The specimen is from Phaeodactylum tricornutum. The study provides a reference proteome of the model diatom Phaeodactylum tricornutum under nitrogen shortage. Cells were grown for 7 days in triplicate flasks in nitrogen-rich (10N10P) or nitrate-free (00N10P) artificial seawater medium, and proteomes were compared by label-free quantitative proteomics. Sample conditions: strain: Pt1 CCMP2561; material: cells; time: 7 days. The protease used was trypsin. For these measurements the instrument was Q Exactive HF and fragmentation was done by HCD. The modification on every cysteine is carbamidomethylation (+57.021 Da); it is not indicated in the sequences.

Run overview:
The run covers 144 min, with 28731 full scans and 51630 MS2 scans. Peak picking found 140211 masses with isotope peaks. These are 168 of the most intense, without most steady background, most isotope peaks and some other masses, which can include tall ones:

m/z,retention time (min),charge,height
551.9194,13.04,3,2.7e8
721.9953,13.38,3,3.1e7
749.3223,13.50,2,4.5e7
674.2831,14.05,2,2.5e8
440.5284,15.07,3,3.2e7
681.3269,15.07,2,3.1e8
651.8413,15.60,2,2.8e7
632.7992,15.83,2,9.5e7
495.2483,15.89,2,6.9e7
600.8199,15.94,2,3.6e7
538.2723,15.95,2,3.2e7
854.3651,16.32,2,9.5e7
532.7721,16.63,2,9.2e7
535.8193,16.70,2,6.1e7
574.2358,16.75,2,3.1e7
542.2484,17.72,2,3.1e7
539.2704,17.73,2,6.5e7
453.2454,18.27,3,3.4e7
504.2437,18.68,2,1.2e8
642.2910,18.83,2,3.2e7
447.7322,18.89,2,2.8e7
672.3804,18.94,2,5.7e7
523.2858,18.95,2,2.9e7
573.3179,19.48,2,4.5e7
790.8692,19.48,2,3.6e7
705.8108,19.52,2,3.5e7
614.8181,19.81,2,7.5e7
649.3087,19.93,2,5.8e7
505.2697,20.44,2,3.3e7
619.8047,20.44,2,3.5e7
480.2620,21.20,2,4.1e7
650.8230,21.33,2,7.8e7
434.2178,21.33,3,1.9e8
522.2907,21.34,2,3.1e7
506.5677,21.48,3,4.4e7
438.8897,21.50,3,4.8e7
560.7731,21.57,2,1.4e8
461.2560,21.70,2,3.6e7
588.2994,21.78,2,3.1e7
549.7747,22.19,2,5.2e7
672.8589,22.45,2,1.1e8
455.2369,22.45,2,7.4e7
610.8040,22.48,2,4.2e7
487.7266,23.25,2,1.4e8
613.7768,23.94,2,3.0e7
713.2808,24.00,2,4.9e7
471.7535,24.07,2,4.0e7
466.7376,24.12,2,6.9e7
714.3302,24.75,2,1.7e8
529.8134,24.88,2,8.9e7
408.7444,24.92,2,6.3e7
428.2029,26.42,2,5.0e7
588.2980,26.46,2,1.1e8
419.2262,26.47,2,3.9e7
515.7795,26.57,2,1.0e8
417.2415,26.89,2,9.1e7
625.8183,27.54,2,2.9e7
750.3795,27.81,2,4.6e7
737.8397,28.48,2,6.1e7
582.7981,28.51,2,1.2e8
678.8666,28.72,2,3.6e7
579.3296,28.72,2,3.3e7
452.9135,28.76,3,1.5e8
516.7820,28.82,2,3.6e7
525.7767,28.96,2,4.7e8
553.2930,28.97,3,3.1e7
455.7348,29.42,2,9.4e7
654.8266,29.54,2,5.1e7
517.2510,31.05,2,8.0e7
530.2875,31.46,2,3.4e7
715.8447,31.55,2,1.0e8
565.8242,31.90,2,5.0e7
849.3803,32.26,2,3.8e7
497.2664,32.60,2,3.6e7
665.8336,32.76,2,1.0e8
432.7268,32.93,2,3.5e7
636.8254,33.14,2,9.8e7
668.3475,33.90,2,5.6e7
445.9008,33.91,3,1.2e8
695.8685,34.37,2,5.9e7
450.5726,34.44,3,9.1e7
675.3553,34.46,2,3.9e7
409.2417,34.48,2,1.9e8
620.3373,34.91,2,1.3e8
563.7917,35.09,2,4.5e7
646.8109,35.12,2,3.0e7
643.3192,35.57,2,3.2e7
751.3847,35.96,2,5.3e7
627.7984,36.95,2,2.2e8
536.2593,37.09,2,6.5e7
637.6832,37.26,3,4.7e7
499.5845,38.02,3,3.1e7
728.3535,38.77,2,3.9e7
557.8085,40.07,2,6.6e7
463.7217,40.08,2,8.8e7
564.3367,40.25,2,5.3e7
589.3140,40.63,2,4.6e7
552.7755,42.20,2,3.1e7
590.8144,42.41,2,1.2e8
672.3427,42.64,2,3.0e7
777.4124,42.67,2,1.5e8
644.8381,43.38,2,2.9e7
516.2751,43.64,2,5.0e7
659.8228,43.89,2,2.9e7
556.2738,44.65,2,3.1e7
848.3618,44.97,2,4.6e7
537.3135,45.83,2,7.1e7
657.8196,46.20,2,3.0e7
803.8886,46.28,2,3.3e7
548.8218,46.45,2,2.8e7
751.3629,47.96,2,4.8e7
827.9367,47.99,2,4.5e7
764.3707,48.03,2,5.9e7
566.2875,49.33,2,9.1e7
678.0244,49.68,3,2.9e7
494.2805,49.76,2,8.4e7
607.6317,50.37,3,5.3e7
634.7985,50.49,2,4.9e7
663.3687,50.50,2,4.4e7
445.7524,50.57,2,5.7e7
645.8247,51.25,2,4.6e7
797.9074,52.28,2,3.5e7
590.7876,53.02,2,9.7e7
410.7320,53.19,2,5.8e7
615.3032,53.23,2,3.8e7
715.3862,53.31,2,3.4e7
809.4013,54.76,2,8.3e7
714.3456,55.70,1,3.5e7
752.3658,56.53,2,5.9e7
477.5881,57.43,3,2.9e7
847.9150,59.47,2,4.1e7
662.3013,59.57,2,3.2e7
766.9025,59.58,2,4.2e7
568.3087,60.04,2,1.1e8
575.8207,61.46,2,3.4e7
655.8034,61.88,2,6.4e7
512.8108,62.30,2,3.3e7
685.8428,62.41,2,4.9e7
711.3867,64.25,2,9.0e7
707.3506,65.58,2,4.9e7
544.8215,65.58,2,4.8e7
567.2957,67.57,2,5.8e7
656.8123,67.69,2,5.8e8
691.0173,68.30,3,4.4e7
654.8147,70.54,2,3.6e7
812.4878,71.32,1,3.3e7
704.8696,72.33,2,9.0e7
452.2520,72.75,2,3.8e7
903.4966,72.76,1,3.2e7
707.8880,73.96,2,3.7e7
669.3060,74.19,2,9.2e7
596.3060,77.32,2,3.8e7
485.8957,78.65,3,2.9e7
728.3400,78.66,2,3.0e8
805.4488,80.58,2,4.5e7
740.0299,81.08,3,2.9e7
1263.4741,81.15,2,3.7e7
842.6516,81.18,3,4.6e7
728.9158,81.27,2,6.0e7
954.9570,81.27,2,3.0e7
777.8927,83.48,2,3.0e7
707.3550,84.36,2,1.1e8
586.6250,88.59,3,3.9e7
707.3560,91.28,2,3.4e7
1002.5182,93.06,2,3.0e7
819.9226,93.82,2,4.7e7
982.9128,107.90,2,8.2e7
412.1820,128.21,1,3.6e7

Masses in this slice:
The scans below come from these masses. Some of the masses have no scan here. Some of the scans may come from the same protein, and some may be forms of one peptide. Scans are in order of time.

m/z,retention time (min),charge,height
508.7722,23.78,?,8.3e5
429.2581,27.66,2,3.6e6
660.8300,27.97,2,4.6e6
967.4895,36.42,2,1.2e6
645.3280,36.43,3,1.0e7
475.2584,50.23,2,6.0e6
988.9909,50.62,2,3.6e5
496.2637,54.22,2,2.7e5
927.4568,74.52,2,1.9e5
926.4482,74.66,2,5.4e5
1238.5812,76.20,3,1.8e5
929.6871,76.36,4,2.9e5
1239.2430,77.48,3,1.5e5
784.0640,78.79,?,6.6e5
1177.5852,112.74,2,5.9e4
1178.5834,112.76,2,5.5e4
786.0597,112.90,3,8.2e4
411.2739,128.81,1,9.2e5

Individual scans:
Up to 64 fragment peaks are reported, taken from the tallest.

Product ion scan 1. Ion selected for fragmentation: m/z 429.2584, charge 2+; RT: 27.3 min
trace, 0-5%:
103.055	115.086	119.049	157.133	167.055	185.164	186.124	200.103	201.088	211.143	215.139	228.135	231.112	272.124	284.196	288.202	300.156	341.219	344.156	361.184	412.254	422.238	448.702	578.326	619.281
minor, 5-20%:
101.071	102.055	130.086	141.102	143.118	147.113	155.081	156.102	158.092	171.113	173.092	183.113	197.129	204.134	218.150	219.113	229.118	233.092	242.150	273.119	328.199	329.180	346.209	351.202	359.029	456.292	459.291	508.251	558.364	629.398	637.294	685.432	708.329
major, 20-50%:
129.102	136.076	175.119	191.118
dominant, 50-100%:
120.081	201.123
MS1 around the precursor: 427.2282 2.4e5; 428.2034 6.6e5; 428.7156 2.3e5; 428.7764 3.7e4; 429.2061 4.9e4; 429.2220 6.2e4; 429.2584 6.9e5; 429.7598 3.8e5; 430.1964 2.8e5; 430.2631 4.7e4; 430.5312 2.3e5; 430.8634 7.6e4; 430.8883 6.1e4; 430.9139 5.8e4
Annotation: 147.113: y1, 218.150: y2, 346.209: y3, 459.291: y4, 558.364: y5, 629.398: y6, 229.118: b2, 300.156: b3, 129.102: y1-H2O, 130.086: y1-NH3, 328.199: y3-H2O, 329.180: y3-NH3, 201.123: a2, 284.196: int. IAV, 341.219: int. VIQ, 412.254: int. AVIQ, 101.071: Q immonium
Assignment: DIAVIQAK [confident, 99%]
From: Uncharacterized protein (PTTT1_LOCUS34870, A0A8J9SRC8)

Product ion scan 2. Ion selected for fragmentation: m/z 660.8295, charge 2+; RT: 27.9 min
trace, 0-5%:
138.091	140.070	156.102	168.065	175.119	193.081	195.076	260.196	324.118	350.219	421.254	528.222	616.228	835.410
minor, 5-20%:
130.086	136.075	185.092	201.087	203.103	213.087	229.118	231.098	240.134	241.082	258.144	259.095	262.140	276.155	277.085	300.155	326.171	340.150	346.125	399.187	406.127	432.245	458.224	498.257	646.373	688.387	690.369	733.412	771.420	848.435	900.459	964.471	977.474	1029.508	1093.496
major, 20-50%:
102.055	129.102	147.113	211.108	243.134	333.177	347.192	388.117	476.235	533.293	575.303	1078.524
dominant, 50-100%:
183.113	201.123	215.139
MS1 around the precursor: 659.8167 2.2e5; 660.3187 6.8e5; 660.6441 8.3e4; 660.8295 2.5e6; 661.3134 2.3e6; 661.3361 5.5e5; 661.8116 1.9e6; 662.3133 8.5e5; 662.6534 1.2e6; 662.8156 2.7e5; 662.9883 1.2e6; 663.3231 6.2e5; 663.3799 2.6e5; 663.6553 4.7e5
Annotation: 147.113: y1, 262.140: y2, 333.177: y3, 432.245: y4, 533.293: y5, 646.373: y6, 733.412: y7, 848.435: y8, 977.474: y9, 1078.524: y10, 243.134: b2, 129.102: y1-H2O, 130.086: y1-NH3, 326.171: b3-H2O, 215.139: a2, 346.125: int. TED, 102.055: E immonium
Assignment: LETEDSLTVADK [confident, 99%]
From: Uncharacterized protein (PTTT1_LOCUS34870, A0A8J9SRC8)

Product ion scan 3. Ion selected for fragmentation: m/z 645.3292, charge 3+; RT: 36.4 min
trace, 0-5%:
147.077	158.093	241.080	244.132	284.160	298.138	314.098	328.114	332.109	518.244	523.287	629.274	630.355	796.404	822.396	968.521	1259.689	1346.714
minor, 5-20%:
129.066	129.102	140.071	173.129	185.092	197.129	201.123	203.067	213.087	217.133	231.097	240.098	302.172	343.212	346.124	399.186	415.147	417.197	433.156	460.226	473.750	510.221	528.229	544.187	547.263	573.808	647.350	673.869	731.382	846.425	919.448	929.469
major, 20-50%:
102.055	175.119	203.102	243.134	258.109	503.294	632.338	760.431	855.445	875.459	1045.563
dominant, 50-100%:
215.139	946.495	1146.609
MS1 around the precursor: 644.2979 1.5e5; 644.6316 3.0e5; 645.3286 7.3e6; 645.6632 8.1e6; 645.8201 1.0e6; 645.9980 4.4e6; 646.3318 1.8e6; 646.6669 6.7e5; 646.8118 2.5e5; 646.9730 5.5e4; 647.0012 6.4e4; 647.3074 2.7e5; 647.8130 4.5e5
Compared with scan 2, the neutral mass is about 613.32 Da heavier. Shared peaks include scan 2's b2. Shifted by that mass: scan 2's y1 to 760.431 (y6 here), y2 to 875.459 (y7 here), y3 to 946.495 (y8 here), y4 to 1045.563 (y9 here), y5 to 1146.609 (y10 here).
Annotation: 175.119: y1, 503.294: y4, 632.338: y5, 760.431: y6, 875.459: y7, 946.495: y8, 473.750: y8²⁺, 1045.563: y9, 523.287: y9²⁺, 1146.609: y10, 573.808: y10²⁺, 1259.689: y11, 630.355: y11²⁺, 1346.714: y12, 673.869: y12²⁺, 731.382: y13²⁺, 846.425: y15²⁺, 243.134: b2, 158.093: y1-NH3, 929.469: y8-NH3, 215.139: a2, 173.129: int. SL-CO, 201.123: int. SL, 203.067: int. DS, 203.102: int. ET-CO, 213.087: int. ET-H2O, 231.097: int. ET, 284.160: int. SLT-H2O, 302.172: int. SLT, 314.098: int. EDS-H2O, 328.114: int. TED-H2O, 332.109: int. EDS, 346.124: int. TED, 417.197: int. DSLT, 433.156: int. TEDS, 102.055: E immonium
Assignment: LETEDSLTVADKESQIR [confident, 99%]
From: Uncharacterized protein (PTTT1_LOCUS34870, A0A8J9SRC8)

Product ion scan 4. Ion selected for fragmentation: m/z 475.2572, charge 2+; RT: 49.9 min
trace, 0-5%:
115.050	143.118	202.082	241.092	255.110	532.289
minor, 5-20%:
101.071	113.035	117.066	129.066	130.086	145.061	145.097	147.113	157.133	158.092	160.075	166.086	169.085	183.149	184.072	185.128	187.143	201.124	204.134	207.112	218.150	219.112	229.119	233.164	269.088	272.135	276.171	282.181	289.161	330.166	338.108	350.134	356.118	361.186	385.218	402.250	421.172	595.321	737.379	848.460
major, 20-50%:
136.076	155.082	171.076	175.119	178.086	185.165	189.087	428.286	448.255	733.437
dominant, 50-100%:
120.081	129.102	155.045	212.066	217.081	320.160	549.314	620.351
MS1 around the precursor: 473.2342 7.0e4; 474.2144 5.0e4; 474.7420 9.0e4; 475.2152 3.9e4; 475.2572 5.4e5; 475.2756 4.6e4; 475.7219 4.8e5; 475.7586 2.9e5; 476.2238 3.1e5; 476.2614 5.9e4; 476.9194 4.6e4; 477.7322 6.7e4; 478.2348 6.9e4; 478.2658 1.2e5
Annotation: 175.119: y1, 289.161: y2, 402.250: y3, 549.314: y4, 620.351: y5, 733.437: y6, 848.460: y7, 217.081: b2, 330.166: b3, 158.092: y1-NH3, 272.135: y2-NH3, 385.218: y3-NH3, 532.289: y4-NH3, 189.087: a2, 120.081: F immonium
Assignment: TDIAFLNR [confident, 99%]
From: Uncharacterized protein (PTTT1_LOCUS34870, A0A8J9SRC8)

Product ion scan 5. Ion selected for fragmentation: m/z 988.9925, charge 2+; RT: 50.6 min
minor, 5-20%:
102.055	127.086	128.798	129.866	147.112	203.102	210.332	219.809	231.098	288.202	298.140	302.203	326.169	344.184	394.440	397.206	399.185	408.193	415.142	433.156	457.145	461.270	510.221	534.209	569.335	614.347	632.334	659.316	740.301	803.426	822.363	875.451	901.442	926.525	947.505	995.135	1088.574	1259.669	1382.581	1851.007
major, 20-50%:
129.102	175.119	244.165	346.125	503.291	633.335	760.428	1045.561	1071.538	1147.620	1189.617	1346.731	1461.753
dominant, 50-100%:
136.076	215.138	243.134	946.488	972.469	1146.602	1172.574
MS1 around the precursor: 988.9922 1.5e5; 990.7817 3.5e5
Annotation: no assignments
Assignment: no confident match

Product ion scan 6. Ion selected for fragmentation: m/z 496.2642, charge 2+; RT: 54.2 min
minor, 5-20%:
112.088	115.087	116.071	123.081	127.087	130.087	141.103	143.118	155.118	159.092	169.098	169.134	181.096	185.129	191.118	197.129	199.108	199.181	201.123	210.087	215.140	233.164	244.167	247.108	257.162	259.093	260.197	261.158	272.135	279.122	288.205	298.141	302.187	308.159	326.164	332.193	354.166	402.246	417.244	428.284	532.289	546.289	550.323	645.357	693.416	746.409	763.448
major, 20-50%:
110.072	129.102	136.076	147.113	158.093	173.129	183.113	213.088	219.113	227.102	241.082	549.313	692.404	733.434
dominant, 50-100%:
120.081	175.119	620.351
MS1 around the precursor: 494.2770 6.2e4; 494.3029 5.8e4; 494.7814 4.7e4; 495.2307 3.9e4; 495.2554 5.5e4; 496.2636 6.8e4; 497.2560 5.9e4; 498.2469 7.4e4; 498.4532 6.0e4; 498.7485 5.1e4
Compared with scan 4, this peptide measures about 42.01 Da heavier. Recurring here: that scan's y1, y3, y4, y5 and y6. Moved by the same mass: that scan's b2 to 259.093.
Annotation: 175.119: y1, 402.246: y3, 549.313: y4, 620.351: y5, 733.434: y6, 259.093: b2, 158.093: y1-NH3, 272.135: y2-NH3, 532.289: y4-NH3, 241.082: b2-H2O, 354.166: b3-H2O, 116.071: a1, 112.088: R-NH3 immonium, 120.081: F immonium
Assignment: [Acetyl]-TDIAFLNR [confident, 99%]
From: Uncharacterized protein (PTTT1_LOCUS34870, A0A8J9SRC8)

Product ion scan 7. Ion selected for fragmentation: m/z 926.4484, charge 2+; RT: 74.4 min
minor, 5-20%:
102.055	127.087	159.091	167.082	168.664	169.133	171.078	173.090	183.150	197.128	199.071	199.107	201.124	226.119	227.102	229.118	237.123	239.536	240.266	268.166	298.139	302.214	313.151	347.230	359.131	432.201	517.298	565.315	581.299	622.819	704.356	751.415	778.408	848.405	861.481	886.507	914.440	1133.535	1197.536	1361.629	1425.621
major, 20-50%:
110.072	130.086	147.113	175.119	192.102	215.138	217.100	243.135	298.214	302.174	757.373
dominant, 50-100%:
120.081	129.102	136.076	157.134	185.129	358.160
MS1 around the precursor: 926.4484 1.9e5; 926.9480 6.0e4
Annotation: 147.113: y1, 347.230: y3, 581.299: y5, 751.415: y7, 1197.536: y11, 185.129: b2, 298.214: b3, 129.102: y1-H2O, 130.086: y1-NH3, 517.298: y5-CH4SO, 1133.535: y11-CH4SO, 157.134: a2, 358.160: int. LED, 102.055: E immonium
Assignment: ALLEDLSDEDAVM[Oxidation]SSLK [confident, 99%]
From: F-actin-capping protein subunit alpha (PTTT1_LOCUS38054, A0A8J9SSG8)

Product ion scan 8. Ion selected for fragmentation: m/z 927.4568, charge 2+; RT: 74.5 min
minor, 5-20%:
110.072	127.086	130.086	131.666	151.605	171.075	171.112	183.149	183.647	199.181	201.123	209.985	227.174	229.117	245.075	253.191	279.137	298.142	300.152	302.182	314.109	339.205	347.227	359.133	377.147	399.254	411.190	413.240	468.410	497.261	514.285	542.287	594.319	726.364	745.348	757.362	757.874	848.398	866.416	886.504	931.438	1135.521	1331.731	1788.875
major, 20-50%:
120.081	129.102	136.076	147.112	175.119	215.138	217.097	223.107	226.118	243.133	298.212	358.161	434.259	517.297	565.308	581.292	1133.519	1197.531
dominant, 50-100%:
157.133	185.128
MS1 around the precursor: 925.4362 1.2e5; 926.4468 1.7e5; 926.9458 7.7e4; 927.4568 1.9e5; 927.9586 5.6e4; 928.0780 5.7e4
Annotation: 147.112: y1, 347.227: y3, 434.259: y4, 581.292: y5, 866.416: y8, 1197.531: y11, 185.128: b2, 298.212: b3, 542.287: b5, 129.102: y1-H2O, 130.086: y1-NH3, 517.297: y5-CH4SO, 157.133: a2, 514.285: a5, 358.161: int. LED
Assignment: ALLEDLSDEDAVM[Oxidation]SSLK at M+2 [confident, 99%]
From: F-actin-capping protein subunit alpha (PTTT1_LOCUS38054, A0A8J9SSG8)

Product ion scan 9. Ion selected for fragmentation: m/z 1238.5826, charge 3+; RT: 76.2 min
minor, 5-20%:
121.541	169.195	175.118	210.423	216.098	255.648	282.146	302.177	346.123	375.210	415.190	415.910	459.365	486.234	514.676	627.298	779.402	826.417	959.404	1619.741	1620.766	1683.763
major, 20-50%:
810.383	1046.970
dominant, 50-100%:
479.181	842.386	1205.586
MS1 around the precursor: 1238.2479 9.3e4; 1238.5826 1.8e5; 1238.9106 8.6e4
Annotation: 479.181: y4, 959.404: y8, 1683.763: y16, 842.386: y16²⁺, 1205.586: y24²⁺, 346.123: b3, 810.383: y16-CH4SO²⁺, 627.298: b6-H2O, 216.098: int. SQ, 282.146: int. PPS
Assignment: SEEVTVLEAETDAANASQAIPPSSGTVVTNQHPSEM[Oxidation] at M+1 [tentative, 55%]
From: Uncharacterized protein (PTTT1_LOCUS34870, A0A8J9SRC8), if the peptide is right

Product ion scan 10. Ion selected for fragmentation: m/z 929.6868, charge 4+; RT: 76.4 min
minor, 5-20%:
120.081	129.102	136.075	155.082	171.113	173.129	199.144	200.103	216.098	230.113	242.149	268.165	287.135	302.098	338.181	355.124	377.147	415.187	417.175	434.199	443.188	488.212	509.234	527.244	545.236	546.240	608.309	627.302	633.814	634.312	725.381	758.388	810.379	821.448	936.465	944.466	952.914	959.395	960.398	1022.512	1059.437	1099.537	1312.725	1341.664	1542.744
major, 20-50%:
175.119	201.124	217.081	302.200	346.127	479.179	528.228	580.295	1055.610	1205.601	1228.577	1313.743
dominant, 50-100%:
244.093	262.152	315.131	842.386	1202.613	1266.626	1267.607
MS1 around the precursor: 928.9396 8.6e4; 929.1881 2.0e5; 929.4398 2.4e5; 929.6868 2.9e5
Annotation: 479.179: y4, 959.395: y8, 842.386: y16²⁺, 217.081: b2, 346.127: b3, 546.240: b5, 758.388: b7, 528.228: b5-H2O, 627.302: b6-H2O, 960.398: y8 M+1
Assignment: SEEVTVLEAETDAANASQAIPPSSGTVVTNQHPSEM[Oxidation] at M+3 [tentative, 55%]
From: Uncharacterized protein (PTTT1_LOCUS34870, A0A8J9SRC8), if the peptide is right

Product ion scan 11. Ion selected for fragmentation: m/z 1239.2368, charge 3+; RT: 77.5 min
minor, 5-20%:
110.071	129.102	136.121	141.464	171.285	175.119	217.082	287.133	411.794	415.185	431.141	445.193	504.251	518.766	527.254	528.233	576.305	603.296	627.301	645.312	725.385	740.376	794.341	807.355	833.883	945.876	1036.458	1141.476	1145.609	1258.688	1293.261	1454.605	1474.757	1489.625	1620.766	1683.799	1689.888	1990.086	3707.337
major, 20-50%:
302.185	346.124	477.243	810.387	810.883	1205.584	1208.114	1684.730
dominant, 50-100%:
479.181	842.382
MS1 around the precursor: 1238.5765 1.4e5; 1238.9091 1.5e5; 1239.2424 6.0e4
Annotation: 479.181: y4, 842.382: y16²⁺, 217.082: b2, 346.124: b3, 445.193: b4, 645.312: b6, 415.185: y4-CH4SO, 794.341: y7-CH4SO, 810.387: y16-CH4SO²⁺, 528.233: b5-H2O, 627.301: b6-H2O, 740.376: b7-H2O, 287.133: int. ASQ, 110.071: H immonium, 810.883: y16-CH4SO²⁺ M+1
Assignment: SEEVTVLEAETDAAN[Deamidated]ASQAIPPSSGTVVTNQHPSEM[Oxidation] at M+2 [doubtful, 25%] / SEEVTVLEAETDAANASQAIPPSSGTVVTN[Deamidated]QHPSEM[Oxidation] at M+2 [doubtful, 20%] / SEEVTVLEAETDAANASQ[Deamidated]AIPPSSGTVVTNQHPSEM[Oxidation] at M+2 [doubtful, 5%] / SEEVTVLEAETDAANASQAIPPSSGTVVTNQHPSEM[Oxidation] at M+3 [doubtful, 5%]
A deamidated peptide is hard to tell from a heavier isotope of the unmodified one.
From: Uncharacterized protein (PTTT1_LOCUS34870, A0A8J9SRC8), if the peptide is right

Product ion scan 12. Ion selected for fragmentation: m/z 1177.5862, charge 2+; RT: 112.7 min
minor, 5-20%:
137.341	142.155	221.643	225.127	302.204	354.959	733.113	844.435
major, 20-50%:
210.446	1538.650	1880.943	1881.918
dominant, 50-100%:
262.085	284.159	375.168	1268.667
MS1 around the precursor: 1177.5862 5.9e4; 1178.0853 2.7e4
Annotation: 844.435: y7, 1268.667: y11, 1880.943: y18, 262.085: b2, 375.168: b3
Assignment: TCIVPGEAGSNPLVDALQDELR [tentative, 60%]
From: F-actin-capping protein subunit alpha (PTTT1_LOCUS38054, A0A8J9SSG8), if the peptide is right

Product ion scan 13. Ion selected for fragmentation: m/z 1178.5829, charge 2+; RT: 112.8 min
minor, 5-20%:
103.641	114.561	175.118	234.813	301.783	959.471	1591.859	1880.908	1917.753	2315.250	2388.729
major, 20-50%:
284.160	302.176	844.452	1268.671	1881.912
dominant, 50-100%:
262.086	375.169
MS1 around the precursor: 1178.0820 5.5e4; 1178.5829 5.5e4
Annotation: 175.118: y1, 844.452: y7, 959.471: y8, 1268.671: y11, 1881.912: y18, 262.086: b2, 375.169: b3
Assignment: TCIVPGEAGSN[Deamidated]PLVDALQDELR at M+1 [fairly confident, 85%] / TCIVPGEAGSNPLVDALQDELR at M+2 [doubtful, 5%]
A deamidated peptide is hard to tell from a heavier isotope of the unmodified one.
From: F-actin-capping protein subunit alpha (PTTT1_LOCUS38054, A0A8J9SSG8)

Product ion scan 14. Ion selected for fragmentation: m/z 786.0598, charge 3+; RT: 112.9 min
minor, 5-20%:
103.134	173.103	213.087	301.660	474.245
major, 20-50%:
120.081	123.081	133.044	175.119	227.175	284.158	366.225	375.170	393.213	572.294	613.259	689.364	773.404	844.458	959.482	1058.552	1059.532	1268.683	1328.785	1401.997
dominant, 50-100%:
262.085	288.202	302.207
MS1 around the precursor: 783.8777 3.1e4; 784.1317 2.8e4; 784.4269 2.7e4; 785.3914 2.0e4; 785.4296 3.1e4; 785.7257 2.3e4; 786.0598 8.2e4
Annotation: 175.119: y1, 288.202: y2, 773.404: y6, 844.458: y7, 959.482: y8, 1058.552: y9, 1268.683: y11, 262.085: b2, 375.170: b3, 474.245: b4, 133.044: C(cam) immonium
Assignment: TCIVPGEAGSNPLVDALQDELR at M+2 [leaning, 80%] / TCIVPGEAGSN[Deamidated]PLVDALQDELR at M+1 [doubtful, 5%]
A deamidated peptide is hard to tell from a heavier isotope of the unmodified one.
From: F-actin-capping protein subunit alpha (PTTT1_LOCUS38054, A0A8J9SSG8)

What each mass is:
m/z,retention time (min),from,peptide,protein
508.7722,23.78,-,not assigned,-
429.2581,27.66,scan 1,DIAVIQAK,Uncharacterized protein (A0A8J9SRC8)
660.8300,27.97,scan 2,LETEDSLTVADK,Uncharacterized protein (A0A8J9SRC8)
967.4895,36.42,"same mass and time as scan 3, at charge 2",LETEDSLTVADKESQIR,Uncharacterized protein (A0A8J9SRC8)
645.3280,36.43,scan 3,LETEDSLTVADKESQIR,Uncharacterized protein (A0A8J9SRC8)
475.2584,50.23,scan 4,TDIAFLNR,Uncharacterized protein (A0A8J9SRC8)
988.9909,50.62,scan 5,not assigned,-
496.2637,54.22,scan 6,[Acetyl]-TDIAFLNR,Uncharacterized protein (A0A8J9SRC8)
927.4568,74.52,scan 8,ALLEDLSDEDAVM[Oxidation]SSLK at M+2,F-actin-capping protein subunit alpha (A0A8J9SSG8)
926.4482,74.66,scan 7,ALLEDLSDEDAVM[Oxidation]SSLK,F-actin-capping protein subunit alpha (A0A8J9SSG8)
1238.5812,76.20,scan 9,SEEVTVLEAETDAANASQAIPPSSGTVVTNQHPSEM[Oxidation] at M+1 (uncertain),"Uncharacterized protein (A0A8J9SRC8), if the peptide is right"
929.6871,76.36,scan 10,SEEVTVLEAETDAANASQAIPPSSGTVVTNQHPSEM[Oxidation] at M+3 (uncertain),"Uncharacterized protein (A0A8J9SRC8), if the peptide is right"
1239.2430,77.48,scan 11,SEEVTVLEAETDAAN[Deamidated]ASQAIPPSSGTVVTNQHPSEM[Oxidation] at M+2 (only a guess),"Uncharacterized protein (A0A8J9SRC8), if the peptide is right"
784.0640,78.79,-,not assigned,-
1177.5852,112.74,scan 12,TCIVPGEAGSNPLVDALQDELR (uncertain),"F-actin-capping protein subunit alpha (A0A8J9SSG8), if the peptide is right"
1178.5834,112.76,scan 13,TCIVPGEAGSN[Deamidated]PLVDALQDELR at M+1,F-actin-capping protein subunit alpha (A0A8J9SSG8)
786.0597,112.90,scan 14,TCIVPGEAGSNPLVDALQDELR at M+2 (uncertain),F-actin-capping protein subunit alpha (A0A8J9SSG8)
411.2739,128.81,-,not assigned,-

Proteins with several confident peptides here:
- Scans 1, 2, 3, 4 and 6: 4 peptides of Uncharacterized protein (PTTT1_LOCUS34870, A0A8J9SRC8). These scans cover residues 1-8, 28-44 and 53-60 of its 100 residues. Scans 9, 10 and 11 may belong here too.
- Scans 7, 8, 13 and 14: 2 peptides of F-actin-capping protein subunit alpha (PTTT1_LOCUS38054, A0A8J9SSG8). These scans cover residues 48-69 and 174-190 of its 205 residues. Scan 12 may belong here too.